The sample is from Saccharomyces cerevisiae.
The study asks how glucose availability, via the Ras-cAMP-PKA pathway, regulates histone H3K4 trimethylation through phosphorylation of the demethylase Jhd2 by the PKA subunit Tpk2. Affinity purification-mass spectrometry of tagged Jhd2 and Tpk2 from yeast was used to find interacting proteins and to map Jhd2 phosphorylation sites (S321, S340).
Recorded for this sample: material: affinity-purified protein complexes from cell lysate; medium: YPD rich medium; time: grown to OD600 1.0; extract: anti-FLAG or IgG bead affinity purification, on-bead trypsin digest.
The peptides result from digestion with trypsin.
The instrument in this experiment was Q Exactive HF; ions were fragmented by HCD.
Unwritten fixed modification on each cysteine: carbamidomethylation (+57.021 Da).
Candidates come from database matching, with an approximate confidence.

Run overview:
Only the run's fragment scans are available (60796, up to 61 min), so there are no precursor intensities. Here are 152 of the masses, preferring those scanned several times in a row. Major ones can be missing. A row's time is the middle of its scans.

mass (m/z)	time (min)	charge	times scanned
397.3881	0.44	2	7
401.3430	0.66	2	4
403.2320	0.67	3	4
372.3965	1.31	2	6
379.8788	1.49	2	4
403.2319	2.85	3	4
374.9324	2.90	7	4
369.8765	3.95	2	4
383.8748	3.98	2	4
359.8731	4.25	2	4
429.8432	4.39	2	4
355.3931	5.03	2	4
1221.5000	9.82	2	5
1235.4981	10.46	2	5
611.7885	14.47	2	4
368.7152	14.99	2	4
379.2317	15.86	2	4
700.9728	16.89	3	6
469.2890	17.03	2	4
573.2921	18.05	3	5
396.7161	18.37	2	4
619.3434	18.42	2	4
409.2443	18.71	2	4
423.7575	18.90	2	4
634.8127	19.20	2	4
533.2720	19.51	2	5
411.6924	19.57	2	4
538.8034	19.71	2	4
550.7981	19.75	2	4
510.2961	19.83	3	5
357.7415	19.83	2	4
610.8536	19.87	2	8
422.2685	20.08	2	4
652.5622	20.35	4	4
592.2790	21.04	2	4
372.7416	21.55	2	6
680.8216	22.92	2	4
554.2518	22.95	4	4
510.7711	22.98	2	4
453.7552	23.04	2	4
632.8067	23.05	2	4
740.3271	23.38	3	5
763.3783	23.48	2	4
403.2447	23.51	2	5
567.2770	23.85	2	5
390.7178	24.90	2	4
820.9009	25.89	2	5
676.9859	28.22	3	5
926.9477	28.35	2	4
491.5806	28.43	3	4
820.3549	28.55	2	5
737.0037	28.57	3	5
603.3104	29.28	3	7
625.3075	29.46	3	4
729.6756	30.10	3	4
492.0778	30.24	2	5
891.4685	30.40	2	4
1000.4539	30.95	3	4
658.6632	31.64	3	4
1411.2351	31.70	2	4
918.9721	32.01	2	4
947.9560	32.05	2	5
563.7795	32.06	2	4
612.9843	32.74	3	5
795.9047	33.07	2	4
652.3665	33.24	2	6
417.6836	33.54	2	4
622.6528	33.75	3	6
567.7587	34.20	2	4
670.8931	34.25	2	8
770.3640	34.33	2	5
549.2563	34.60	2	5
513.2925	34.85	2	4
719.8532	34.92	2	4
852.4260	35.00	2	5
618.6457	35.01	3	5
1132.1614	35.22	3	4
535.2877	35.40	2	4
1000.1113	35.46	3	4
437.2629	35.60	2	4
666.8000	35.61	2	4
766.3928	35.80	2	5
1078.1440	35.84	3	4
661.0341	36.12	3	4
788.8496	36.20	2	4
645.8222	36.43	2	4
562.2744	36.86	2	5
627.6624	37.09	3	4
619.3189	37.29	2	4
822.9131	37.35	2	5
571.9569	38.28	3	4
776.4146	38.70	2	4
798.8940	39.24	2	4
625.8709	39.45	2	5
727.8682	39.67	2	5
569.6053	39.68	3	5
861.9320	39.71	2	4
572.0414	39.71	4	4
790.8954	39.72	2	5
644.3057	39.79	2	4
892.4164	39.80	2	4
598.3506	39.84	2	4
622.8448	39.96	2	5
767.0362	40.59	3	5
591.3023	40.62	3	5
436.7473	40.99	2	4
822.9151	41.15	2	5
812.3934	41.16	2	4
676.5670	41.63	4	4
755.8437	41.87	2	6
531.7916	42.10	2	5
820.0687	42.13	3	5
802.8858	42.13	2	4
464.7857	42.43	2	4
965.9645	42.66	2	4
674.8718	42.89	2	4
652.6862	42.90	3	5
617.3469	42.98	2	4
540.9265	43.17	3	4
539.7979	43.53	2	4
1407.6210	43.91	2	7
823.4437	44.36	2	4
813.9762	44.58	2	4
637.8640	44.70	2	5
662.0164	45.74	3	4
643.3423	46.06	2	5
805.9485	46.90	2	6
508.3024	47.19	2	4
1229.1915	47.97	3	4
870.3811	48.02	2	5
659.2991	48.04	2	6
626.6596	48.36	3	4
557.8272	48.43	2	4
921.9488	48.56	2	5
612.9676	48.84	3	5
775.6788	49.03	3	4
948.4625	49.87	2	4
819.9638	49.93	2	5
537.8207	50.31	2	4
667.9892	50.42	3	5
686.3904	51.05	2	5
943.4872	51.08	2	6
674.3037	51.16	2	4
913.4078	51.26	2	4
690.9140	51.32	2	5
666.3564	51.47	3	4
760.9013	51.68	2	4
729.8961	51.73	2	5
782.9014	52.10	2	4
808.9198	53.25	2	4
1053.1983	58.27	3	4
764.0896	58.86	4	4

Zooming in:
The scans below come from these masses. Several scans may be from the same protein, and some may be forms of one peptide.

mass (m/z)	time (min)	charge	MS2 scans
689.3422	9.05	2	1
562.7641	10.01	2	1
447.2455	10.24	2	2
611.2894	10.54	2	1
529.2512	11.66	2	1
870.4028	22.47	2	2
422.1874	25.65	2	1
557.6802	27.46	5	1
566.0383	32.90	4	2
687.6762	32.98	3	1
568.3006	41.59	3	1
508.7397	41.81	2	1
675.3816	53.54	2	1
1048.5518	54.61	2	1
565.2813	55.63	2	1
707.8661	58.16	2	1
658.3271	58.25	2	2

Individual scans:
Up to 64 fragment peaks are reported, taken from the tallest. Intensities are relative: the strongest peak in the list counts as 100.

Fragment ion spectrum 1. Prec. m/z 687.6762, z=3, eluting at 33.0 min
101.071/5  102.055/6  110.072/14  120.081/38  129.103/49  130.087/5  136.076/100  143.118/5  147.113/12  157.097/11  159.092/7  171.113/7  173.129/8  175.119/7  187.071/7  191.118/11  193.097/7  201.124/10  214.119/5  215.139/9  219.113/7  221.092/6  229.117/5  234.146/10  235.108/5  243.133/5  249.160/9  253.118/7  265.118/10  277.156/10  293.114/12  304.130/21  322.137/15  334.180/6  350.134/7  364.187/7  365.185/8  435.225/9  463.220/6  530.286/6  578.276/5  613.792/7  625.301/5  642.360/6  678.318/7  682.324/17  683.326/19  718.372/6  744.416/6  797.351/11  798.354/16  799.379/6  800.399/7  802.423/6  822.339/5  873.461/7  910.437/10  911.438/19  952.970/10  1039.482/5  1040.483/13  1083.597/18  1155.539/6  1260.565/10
Leading candidate: GVGEDGPTHQPIETLAHFR
Match probability: 90%
Alternatives: none found
Source protein: Transketolase 1 (TKL1, P23254)
Fragment assignments:
a2	129.10
imm F	120.08
y9	1083.60
imm H	110.07
b2	157.10
y17^2	952.97
y7	873.46
y1	175.12
y4	530.29
y14^2	802.42
y6	744.42
imm E	102.06
b3	214.12
imm Q	101.07

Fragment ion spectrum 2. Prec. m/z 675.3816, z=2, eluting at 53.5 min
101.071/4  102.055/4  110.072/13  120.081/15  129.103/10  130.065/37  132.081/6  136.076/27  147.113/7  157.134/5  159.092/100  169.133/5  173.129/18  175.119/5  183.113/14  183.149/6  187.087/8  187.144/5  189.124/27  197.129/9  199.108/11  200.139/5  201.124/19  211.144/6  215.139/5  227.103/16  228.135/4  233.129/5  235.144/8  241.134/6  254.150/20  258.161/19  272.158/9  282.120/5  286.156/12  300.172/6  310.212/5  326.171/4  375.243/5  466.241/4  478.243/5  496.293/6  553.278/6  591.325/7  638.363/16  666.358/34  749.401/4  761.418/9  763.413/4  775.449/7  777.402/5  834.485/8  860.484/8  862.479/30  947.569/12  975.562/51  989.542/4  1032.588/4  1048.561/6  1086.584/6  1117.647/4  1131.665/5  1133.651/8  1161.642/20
Leading candidate: LSALSGHPVIWVA
Match probability: 98%
Alternatives: none found
Source protein: Transketolase 1 (TKL1, P23254)
Fragment assignments:
imm W	159.09
b10	975.56
b7	666.36
b9	862.48
y2	189.12
b3-18	254.15
b11	1161.64
int WV-28	258.16
b2	201.12
a2	173.13
a7	638.36
b2-18	183.11
imm H	110.07
a10	947.57
int WV	286.16
b3	272.16
int PV	197.13
a9	834.49
a11	1133.65
int IW	300.17
int PVIW	496.29
int PV-28	169.13
int PVI	310.21
int SGH	282.12
b8	763.41

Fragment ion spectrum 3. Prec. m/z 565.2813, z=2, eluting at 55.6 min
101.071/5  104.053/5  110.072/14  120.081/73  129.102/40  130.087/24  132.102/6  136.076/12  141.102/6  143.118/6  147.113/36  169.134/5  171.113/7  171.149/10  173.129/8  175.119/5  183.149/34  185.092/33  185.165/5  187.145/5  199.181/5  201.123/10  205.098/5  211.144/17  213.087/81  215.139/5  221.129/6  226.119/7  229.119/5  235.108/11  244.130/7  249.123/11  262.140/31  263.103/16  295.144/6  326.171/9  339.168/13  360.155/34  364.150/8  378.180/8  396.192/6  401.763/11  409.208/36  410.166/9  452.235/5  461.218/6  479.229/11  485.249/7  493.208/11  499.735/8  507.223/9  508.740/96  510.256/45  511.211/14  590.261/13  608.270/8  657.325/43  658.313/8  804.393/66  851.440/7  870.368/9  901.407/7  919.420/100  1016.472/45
Leading candidate: LPDFFTFDK
Match probability: 99%
Alternatives: none found
Source protein: Transketolase 1 (TKL1, P23254)
Fragment assignments:
y7	919.42
y8^2	508.74
int PD	213.09
imm F	120.08
y6	804.39
y4	510.26
y8	1016.47
y5	657.33
y1-18	129.10
y1	147.11
y3	409.21
int PDF	360.16
a2	183.15
int PD-28	185.09
y2	262.14
y1-17	130.09
b2	211.14
int DF	263.10
int DF-28	235.11
int FT	249.12
int PDFF	507.22
b3	326.17
int PDFFT	608.27
int TFD	364.15
y8-18^2	499.74
int FFT-18	378.18
y7-18	901.41
y2-18	244.13
int FT-28	221.13
int FFT	396.19
int FF	295.14

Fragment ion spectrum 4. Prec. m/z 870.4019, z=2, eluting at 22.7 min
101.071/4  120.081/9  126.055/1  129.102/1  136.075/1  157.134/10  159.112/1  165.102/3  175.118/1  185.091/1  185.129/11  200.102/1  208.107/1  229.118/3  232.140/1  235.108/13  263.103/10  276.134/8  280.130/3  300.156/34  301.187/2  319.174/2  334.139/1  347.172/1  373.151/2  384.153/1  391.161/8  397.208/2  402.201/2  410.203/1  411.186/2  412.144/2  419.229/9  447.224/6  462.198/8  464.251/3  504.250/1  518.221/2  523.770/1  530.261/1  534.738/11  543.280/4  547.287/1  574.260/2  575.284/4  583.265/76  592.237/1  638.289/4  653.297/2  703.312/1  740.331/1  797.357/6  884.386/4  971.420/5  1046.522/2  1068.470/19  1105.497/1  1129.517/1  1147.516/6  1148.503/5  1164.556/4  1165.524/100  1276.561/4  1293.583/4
Leading candidate: ALDFQPPSSGSGNYSGR
Match probability: 99%
Alternatives: none found
Source protein: Transketolase 1 (TKL1, P23254)
Fragment assignments:
y12	1165.52
y12^2	583.27
b3	300.16
y11	1068.47
int DF-28	235.11
y11^2	534.74
b2	185.13
a2	157.13
int DF	263.10
imm F	120.08
a4	419.23
int DFQ	391.16
int FQ	276.13
y8	797.36
y12-18	1147.52
b4	447.22
y10	971.42
y12-17	1148.50
y9	884.39
y13-17	1276.56
imm Q	101.07
y13-18^2	638.29
y13	1293.58
b5	575.28
int LD	229.12
y12-18^2	574.26
y3	319.17
y6	653.30
y1	175.12
y2	232.14
y7	740.33
int QPPS	410.20
imm Y	136.08
int PS	185.09
a5	547.29

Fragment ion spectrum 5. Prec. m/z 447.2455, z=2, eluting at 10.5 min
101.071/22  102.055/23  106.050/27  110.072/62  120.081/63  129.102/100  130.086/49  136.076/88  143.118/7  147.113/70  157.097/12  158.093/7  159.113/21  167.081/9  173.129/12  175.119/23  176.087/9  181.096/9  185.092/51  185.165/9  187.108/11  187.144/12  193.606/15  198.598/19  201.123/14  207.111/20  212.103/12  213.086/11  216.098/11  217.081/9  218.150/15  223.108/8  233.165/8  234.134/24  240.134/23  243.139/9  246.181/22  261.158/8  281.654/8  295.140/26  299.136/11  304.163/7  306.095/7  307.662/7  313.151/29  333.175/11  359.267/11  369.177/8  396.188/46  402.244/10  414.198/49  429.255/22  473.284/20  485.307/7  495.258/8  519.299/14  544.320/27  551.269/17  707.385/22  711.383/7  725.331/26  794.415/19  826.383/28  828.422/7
Leading candidate: VSYAAGAVR
Match probability: 95%
Alternatives: none found
Source protein: Transketolase 1 (TKL1, P23254) (or a close relative)
Fragment assignments:
imm Y	136.08
y6	544.32
y1	175.12
y7	707.39
a2	159.11
y5	473.28
y8	794.42
b2	187.11
y4	402.24
y1-17	158.09

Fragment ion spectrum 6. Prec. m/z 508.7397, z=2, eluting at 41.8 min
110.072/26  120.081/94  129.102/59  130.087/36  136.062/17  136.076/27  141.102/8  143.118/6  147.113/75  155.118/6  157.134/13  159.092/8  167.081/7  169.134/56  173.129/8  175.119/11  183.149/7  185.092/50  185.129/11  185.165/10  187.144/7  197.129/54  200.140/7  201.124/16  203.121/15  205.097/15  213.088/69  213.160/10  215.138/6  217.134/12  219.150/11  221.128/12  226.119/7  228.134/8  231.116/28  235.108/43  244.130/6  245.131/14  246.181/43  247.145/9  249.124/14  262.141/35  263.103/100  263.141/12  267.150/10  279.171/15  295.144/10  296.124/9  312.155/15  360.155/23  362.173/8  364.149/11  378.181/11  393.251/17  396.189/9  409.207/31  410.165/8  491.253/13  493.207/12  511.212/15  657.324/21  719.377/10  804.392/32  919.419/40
Compared with scan 3, the neutral mass is about 113.08 Da lighter. Recurring here: that scan's y1, y2, y3, y5, y6 and y7. Moved by the same mass: scan 3's b3 to 213.09 (b2 here).
Leading candidate: PDFFTFDK
Match probability: 99%
Alternatives: none found
Source protein: Transketolase 1 (TKL1, P23254)
Fragment assignments:
imm F	120.08
y1	147.11
b2	213.09
y1-18	129.10
a2	185.09
y7	919.42
y1-17	130.09
y2	262.14
y6	804.39
y3	409.21
b3	360.16
y5	657.32
int FFT-18	378.18
int TFD	364.15
int FFT	396.19
y2-18	244.13

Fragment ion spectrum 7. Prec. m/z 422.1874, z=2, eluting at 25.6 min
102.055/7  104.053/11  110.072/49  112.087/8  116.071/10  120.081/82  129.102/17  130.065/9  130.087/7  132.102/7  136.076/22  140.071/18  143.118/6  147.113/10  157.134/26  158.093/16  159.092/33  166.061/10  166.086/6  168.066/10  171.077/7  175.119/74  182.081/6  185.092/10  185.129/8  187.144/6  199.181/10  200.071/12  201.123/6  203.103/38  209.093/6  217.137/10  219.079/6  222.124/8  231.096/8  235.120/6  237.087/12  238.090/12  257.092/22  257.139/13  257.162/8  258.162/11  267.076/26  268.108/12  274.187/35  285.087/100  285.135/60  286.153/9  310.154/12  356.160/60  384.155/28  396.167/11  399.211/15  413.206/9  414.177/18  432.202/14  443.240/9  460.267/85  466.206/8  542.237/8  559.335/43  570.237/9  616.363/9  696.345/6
Leading candidate: unidentified

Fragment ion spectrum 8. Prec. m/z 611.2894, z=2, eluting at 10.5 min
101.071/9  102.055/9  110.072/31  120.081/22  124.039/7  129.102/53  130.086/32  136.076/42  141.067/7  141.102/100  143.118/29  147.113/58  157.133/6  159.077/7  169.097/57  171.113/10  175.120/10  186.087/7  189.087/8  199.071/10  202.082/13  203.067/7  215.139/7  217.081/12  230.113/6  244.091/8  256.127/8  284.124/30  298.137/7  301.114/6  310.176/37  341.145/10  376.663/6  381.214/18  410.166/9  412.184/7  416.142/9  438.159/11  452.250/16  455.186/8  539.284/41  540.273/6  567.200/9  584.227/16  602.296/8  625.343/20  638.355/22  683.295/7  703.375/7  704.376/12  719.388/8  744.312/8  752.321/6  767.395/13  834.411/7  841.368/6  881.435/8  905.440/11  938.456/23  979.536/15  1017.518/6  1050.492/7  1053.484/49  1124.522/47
Leading candidate: PADGNEVSAAYK
Match probability: 99%
Alternatives: none found
Source protein: Transketolase 1 (TKL1, P23254)
Fragment assignments:
a2	141.10
y1	147.11
b2	169.10
y1-18	129.10
y10	1053.48
y11	1124.52
imm Y	136.08
y5	539.28
y2	310.18
y1-17	130.09
b3	284.12
y9	938.46
y6	638.36
y3	381.21
b6	584.23
y4	452.25
y7	767.40
b5-17	438.16
b4	341.15
imm E	102.06
int DGNE	416.14
b6-17	567.20
b5	455.19
y8	881.44
int NE	244.09
a3	256.13
int SA-18	141.07
b7	683.30
int SA	159.08
int SAA	230.11
b8-18	752.32
int GNE	301.11
b9	841.37

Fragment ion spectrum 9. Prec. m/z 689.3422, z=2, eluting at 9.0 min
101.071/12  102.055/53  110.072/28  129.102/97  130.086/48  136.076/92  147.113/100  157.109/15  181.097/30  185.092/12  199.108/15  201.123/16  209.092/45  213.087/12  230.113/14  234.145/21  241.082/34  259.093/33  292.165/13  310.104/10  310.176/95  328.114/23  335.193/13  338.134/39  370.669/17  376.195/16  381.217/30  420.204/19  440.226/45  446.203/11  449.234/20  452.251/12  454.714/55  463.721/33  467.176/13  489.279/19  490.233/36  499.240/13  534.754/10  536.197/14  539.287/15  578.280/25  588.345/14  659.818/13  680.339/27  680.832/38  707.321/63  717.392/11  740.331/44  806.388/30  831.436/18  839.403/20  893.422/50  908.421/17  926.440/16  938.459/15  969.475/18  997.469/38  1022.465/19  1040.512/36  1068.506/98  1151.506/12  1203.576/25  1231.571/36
Relative to scan 8, this peptide measures about 156.11 Da heavier. The peaks in common include that scan's y1, y2, y3, y4, y5 and y9. Moved by the same mass: scan 8's b3 to 440.23 (b4 here), b6 to 740.33 (b7 here), b7 to 839.40 (b8 here), b9 to 997.47 (b10 here).
Leading candidate: RPADGNEVSAAYK
Match probability: 99%
Alternatives: none found
Source protein: Transketolase 1 (TKL1, P23254)
Fragment assignments:
y1	147.11
b11	1068.51
y1-18	129.10
y2	310.18
imm Y	136.08
b9-18^2	454.71
imm E	102.06
y1-17	130.09
b4	440.23
b7	740.33
precursor-17^2	680.83
b10	997.47
b10-18^2	490.23
b12	1231.57
a11	1040.51
b9^2	463.72
y3	381.22
precursor-18^2	680.34
y12-18	1203.58
b8	839.40
b8^2	420.20
a10	969.48
b9-18	908.42
b7^2	370.67
b9	926.44
y5	539.29
y9	938.46
int SAA	230.11
y2-18	292.17
b10^2	499.24
y4	452.25
b11^2	534.75

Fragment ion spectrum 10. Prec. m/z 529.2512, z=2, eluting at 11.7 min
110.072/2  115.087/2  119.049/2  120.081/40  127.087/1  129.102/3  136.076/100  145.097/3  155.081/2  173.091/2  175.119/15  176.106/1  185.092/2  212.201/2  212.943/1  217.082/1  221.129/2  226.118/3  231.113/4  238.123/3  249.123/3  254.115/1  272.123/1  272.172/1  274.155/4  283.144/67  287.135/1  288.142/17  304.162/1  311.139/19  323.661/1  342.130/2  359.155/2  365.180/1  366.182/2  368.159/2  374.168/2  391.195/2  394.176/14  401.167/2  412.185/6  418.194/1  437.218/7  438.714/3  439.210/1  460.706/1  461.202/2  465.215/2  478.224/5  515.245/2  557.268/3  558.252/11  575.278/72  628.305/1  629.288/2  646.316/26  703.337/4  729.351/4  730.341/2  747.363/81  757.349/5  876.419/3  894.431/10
Leading candidate: YFTAPSSER
Match probability: 99%
Alternatives: none found
Source protein: Large ribosomal subunit protein uL24B (RPL26B, P53221)
Fragment assignments:
imm Y	136.08
y7	747.36
y5	575.28
a2	283.14
imm F	120.08
y6	646.32
b2	311.14
y5^2	288.14
y1	175.12
b3-18	394.18
y5-17	558.25
y8	894.43
b3	412.19
y4	478.22
int FT-18	231.11
y7-18	729.35
y8-18^2	438.71
int TA-28	145.10
int FT	249.12
y8-18	876.42
y5-18	557.27
int TA	173.09
y3	391.20
int TA-18	155.08
int PSSE	401.17
b4-18	465.22
y3-17	374.17
y6-17	629.29
y7-17	730.34
int PS	185.09
int FT-28	221.13
y4-17	461.20
y7-18^2	365.18
y2-17	287.14
y6-18	628.31
int PSS-18	254.12
y2	304.16
y6^2	323.66
int PSS	272.12
int SE	217.08
y8-17^2	439.21

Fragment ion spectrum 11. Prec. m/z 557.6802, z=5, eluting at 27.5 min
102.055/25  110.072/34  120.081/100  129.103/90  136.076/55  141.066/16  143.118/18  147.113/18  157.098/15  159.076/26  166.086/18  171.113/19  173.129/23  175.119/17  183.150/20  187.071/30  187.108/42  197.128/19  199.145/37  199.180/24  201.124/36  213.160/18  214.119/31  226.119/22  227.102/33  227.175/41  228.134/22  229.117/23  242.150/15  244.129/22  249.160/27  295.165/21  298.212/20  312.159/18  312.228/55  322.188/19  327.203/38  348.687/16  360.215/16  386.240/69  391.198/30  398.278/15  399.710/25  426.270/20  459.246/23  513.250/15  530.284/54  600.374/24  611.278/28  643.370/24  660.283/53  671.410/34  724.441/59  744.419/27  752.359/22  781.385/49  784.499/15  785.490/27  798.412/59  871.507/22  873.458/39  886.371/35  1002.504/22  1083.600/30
Relative to scan 1, this peptide measures about 723.36 Da heavier. Shared peaks include that scan's y1, y4, y6, y7 and y9.
Leading candidate: VATHDSIGVGEDGPTHQPIETLAHFR
Match probability: 90%
Alternatives: none found
Source protein: Transketolase 1 (TKL1, P23254)
Fragment assignments:
imm F	120.08
y4	530.28
b8	781.39
y7	873.46
int IGVG	327.20
imm H	110.07
int GVG	214.12
b8^2	391.20
y9	1083.60
b6	611.28
y6	744.42
imm E	102.06
y5	643.37
y3	459.25
y18^2	1002.50
y2	322.19
b2	171.11
a2	143.12
y1	175.12
y4-17	513.25

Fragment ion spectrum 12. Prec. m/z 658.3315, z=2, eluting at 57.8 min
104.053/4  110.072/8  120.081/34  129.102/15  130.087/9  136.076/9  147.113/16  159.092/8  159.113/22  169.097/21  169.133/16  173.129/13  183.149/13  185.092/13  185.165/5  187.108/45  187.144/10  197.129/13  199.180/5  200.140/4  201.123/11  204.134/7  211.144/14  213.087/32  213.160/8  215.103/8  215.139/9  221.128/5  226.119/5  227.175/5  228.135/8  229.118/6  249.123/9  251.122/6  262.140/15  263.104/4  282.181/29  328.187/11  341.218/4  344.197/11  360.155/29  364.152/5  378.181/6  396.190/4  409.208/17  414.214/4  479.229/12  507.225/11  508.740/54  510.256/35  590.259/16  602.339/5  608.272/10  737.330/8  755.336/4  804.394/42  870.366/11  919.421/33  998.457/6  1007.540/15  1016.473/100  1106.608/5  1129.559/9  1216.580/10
Compared with scan 3, this peptide measures about 186.10 Da heavier. Recurring here: that scan's y1, y2, y3, y4, y6, y7, y8 and y8^2.
Leading candidate: VSLPDFFTFDK
Match probability: 99%
Alternatives: none found
Source protein: Transketolase 1 (TKL1, P23254)
Fragment assignments:
y8	1016.47
y8^2	508.74
b2	187.11
y6	804.39
y4	510.26
imm F	120.08
y7	919.42
int PD	213.09
b3-18	282.18
int PDF	360.16
a2	159.11
b2-18	169.10
y3	409.21
y1	147.11
y2	262.14
y1-18	129.10
int LP	211.14
int SL-28	173.13
int LP-28	183.15
int PD-28	185.09
int PDFF	507.23
int SL	201.12
int PDFFT	608.27
y10	1216.58
int FT	249.12
y1-17	130.09
y9	1129.56
y8-18	998.46
int FFT-18	378.18
int TFD	364.15
int FT-28	221.13
int FFT	396.19
int DF	263.10
int PDFFTF	755.34

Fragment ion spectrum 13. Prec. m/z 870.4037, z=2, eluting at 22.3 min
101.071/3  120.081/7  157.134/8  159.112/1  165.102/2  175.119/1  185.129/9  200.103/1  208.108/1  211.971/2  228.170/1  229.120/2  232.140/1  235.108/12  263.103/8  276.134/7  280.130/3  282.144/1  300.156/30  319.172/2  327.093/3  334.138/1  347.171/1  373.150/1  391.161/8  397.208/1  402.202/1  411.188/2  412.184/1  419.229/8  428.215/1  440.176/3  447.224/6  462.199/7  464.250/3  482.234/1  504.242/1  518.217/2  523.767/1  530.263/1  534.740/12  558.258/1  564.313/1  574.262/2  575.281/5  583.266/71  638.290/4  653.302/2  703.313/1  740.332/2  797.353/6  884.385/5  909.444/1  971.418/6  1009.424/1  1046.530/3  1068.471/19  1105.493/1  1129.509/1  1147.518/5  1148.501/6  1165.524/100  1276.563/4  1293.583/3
The same precursor as scan 4 and at about the same time. The peaks in common include that scan's y8, y9, y10, y11, y11^2, y12, y12^2 and y13.
Leading candidate: ALDFQPPSSGSGNYSGR
Match probability: 99%
Alternatives: none found
Source protein: Transketolase 1 (TKL1, P23254)
Fragment assignments:
y12	1165.52
y12^2	583.27
b3	300.16
y11	1068.47
int DF-28	235.11
y11^2	534.74
b2	185.13
a2	157.13
int DF	263.10
a4	419.23
int DFQ	391.16
int FQ	276.13
imm F	120.08
y10	971.42
y8	797.35
b4	447.22
y12-17	1148.50
y9	884.39
b5	575.28
y12-18	1147.52
y13-17	1276.56
y13-18^2	638.29
y13	1293.58
imm Q	101.07
y6	653.30
y3	319.17
y12-18^2	574.26
y7	740.33
int LD	229.12
y2	232.14
y1	175.12
y4	482.23
b5-17	558.26
b3-18	282.14
int LDFQ	504.24

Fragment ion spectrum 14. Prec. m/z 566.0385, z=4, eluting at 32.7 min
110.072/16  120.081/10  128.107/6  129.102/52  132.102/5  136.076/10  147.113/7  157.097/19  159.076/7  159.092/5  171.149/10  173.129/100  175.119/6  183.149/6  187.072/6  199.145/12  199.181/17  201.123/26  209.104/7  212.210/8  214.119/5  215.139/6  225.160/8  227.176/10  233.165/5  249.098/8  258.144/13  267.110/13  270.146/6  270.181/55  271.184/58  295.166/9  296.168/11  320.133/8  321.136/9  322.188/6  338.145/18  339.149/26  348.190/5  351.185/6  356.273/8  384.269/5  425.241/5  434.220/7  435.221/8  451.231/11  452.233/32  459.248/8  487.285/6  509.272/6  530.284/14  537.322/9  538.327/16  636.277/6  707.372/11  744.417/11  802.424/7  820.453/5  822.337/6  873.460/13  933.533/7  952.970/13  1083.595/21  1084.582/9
Relative to scan 1, this peptide measures about 200.12 Da heavier. The peaks in common include that scan's y1, y4, y6, y7, y9, y14^2 and y17^2.
Leading candidate: SIGVGEDGPTHQPIETLAHFR
Match probability: 99%
Alternatives: none found
Source protein: Transketolase 1 (TKL1, P23254)
Fragment assignments:
a2	173.13
int IGV	270.18
b2	201.12
y9	1083.60
imm H	110.07
y4	530.28
y17^2	952.97
b3	258.14
y7	873.46
y6	744.42
imm F	120.08
y3	459.25
y14^2	802.42
y2	322.19
y1	175.12
int GVG	214.12

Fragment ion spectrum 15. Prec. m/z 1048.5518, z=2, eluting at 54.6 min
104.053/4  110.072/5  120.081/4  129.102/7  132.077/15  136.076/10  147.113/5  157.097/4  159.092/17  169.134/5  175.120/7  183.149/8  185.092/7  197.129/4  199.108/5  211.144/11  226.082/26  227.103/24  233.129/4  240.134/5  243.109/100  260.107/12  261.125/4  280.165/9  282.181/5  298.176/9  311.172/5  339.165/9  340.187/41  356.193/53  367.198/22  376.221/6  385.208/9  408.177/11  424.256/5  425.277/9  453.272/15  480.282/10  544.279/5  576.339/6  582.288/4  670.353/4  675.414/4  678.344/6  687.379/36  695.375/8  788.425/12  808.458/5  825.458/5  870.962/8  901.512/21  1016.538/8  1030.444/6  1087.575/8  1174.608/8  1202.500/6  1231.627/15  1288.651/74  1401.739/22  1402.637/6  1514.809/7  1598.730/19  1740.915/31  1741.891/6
Leading candidate: NQLPELIGGSADLTPSNLTR
Match probability: 99%
Alternatives: none found
Source protein: Transketolase 1 (TKL1, P23254)
Fragment assignments:
b2	243.11
y13	1288.65
b3	356.19
int LPE	340.19
y6	687.38
y17	1740.92
b2-17	226.08
int PE	227.10
y14	1401.74
y8	901.51
y12	1231.63
int LPEL	453.27
y7	788.43
int LP	211.14
b3-17	339.17
b6	695.38
y17^2	870.96
y9	1016.54
y10	1087.58
int LP-28	183.15
y11	1174.61
y1	175.12
int PS	185.09
y15	1514.81
b6-17	678.34
int TP	199.11
b7	808.46
y6-17	670.35
int PS-28	157.10
b5	582.29

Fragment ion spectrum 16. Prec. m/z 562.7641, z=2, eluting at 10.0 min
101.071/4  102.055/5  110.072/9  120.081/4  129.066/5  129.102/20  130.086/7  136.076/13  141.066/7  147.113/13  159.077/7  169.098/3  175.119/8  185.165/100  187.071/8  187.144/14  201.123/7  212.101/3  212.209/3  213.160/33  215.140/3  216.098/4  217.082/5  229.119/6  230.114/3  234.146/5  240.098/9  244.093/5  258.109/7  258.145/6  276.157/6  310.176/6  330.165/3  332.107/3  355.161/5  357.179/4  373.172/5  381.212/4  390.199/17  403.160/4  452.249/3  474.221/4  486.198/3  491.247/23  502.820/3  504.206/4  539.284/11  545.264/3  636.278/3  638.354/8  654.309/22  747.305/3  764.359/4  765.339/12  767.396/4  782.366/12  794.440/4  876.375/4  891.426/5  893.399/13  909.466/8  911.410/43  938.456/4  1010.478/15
Against scan 8, the neutral mass is about 97.05 Da lighter. Recurring here: that scan's y1, y2, y3, y4, y5, y6, y7 and y9. Moved by the same mass: that scan's b3 to 187.07 (b2 here), b4 to 244.09 (b3 here).
Leading candidate: ADGNEVSAAYK
Match probability: 99%
Alternatives: none found
Source protein: Transketolase 1 (TKL1, P23254)
Fragment assignments:
y1-18	129.10
y1	147.11
imm Y	136.08
y5	539.28
b2	187.07
y6	638.35
y1-17	130.09
a2	159.08
y2	310.18
b3	244.09
imm E	102.06
a3	216.10
y7	767.40
y3	381.21
y9	938.46
y4	452.25

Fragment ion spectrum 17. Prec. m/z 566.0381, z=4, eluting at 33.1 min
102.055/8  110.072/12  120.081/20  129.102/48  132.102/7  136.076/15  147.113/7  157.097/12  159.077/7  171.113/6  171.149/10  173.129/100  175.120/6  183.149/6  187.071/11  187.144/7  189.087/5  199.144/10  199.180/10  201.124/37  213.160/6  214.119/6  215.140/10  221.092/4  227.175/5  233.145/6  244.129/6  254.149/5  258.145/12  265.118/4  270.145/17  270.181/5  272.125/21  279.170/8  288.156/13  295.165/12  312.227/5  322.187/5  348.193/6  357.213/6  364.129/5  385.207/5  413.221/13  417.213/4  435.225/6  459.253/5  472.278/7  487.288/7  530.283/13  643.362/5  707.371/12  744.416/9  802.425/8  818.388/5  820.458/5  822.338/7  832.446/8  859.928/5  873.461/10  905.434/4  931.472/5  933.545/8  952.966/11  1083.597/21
The same precursor as scan 14 and at about the same time. Recurring here: scan 14's y1, y2, y4, y6, y7, y9, y14^2 and y17^2.
Leading candidate: SIGVGEDGPTHQPIETLAHFR
Match probability: 99%
Alternatives: none found
Source protein: Transketolase 1 (TKL1, P23254)
Fragment assignments:
a2	173.13
int GV-28	129.10
b2	201.12
y9	1083.60
imm F	120.08
y4	530.28
b3	258.15
imm H	110.07
int GV	157.10
int GE	187.07
y17^2	952.97
y7	873.46
int TL	215.14
y6	744.42
y14^2	802.43
imm E	102.06
int TL-28	187.14
int GE-28	159.08
b4	357.21
int IG	171.11
y1	175.12
int GVG	214.12
int IGV	270.18
y5	643.36
y15^2	859.93
y2	322.19

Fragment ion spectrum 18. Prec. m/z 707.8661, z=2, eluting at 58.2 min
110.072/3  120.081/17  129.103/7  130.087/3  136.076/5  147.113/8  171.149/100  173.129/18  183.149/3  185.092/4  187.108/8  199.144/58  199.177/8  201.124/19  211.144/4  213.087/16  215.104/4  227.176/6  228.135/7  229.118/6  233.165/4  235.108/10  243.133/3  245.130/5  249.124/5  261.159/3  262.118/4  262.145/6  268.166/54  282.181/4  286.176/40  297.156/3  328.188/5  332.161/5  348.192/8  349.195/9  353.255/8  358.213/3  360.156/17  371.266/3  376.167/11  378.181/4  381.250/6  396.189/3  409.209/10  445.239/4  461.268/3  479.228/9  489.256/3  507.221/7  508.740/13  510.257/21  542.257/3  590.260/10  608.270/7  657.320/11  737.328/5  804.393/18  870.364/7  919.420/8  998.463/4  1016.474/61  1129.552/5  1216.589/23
Compared with scan 12, this peptide measures about 99.07 Da heavier. Shared peaks include that scan's y3, y4, y6, y7, y8, y8^2, y9 and y10. Moved by the same mass: scan 12's b2 to 286.18 (b3 here).
Leading candidate: VVSLPDFFTFDK
Match probability: 99%
Alternatives: none found
Source protein: Transketolase 1 (TKL1, P23254)
Fragment assignments:
a2	171.15
y8	1016.47
b2	199.14
b3-18	268.17
b3	286.18
y10	1216.59
y4	510.26
int SL	201.12
int SL-28	173.13
y6	804.39
int PDF	360.16
imm F	120.08
int PD	213.09
y8^2	508.74
y5	657.32
y3	409.21
y7	919.42
y1	147.11
int VS	187.11
y1-18	129.10
int PDFF	507.22
int PDFFT	608.27
b4-18	381.25
y9	1129.55
int FT	249.12
y8-18	998.46
int FFT-18	378.18
int LP	211.14
int PD-28	185.09
int LP-28	183.15
int FFT	396.19
y1-17	130.09

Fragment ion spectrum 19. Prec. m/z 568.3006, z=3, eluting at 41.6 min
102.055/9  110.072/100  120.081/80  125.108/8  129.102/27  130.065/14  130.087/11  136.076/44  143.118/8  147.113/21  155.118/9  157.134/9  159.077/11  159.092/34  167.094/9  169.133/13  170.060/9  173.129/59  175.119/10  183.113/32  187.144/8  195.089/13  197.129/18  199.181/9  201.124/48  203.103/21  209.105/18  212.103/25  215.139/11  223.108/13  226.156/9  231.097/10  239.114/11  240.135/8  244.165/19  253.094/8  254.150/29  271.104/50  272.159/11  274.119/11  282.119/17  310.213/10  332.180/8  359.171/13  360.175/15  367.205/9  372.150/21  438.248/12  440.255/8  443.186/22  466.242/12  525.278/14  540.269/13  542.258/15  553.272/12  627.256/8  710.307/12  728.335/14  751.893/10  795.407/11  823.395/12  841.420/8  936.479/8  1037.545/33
Relative to scan 2, this peptide measures about 353.13 Da heavier. Shared peaks include that scan's b2 and b3. Shifted by that mass: that scan's y2 to 542.26 (y5 here).
Leading candidate: LSALSGHPVIWVATHD
Match probability: 99%
Alternatives: none found
Source protein: Transketolase 1 (TKL1, P23254)
Fragment assignments:
imm H	110.07
a2	173.13
y2	271.10
b2	201.12
imm W	159.09
y9	1037.55
b2-18	183.11
b3-18	254.15
y4	443.19
y3	372.15
a3	244.17
int PV	197.13
int SGH	282.12
y5	542.26
y6	728.34
int GH	195.09
int PV-28	169.13
int TH	239.11
y15^2	795.41
b3	272.16
int SA	159.08
int PVI	310.21
y14^2	751.89
int GH-28	167.09
y2-18	253.09
y7	841.42

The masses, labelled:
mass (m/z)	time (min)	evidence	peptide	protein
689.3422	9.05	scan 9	RPADGNEVSAAYK	TKL1
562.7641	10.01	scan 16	ADGNEVSAAYK	TKL1
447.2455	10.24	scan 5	VSYAAGAVR	TKL1 (or a close relative)
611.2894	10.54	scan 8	PADGNEVSAAYK	TKL1
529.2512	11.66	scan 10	YFTAPSSER	RPL26B
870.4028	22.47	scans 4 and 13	ALDFQPPSSGSGNYSGR	TKL1
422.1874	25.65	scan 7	not assigned	-
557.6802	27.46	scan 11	VATHDSIGVGEDGPTHQPIETLAHFR	TKL1
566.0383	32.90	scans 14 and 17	SIGVGEDGPTHQPIETLAHFR	TKL1
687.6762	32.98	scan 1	GVGEDGPTHQPIETLAHFR	TKL1
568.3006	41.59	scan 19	LSALSGHPVIWVATHD	TKL1
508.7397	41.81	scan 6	PDFFTFDK	TKL1
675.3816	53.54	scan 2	LSALSGHPVIWVA	TKL1
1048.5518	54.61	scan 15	NQLPELIGGSADLTPSNLTR	TKL1
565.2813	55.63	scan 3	LPDFFTFDK	TKL1
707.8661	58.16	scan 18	VVSLPDFFTFDK	TKL1
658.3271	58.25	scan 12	VSLPDFFTFDK	TKL1

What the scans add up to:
- Scans 1, 2, 3, 4, 5, 6, 8, 9, 11, 12, 13, 14, 15, 16, 17, 18 and 19: 15 peptides of Transketolase 1 (TKL1, P23254). These scans cover residues 371-390, 394-410, 446-491, 500-512 and 585-596 of its 680 residues. 1 of the peptides could also come from a close relative.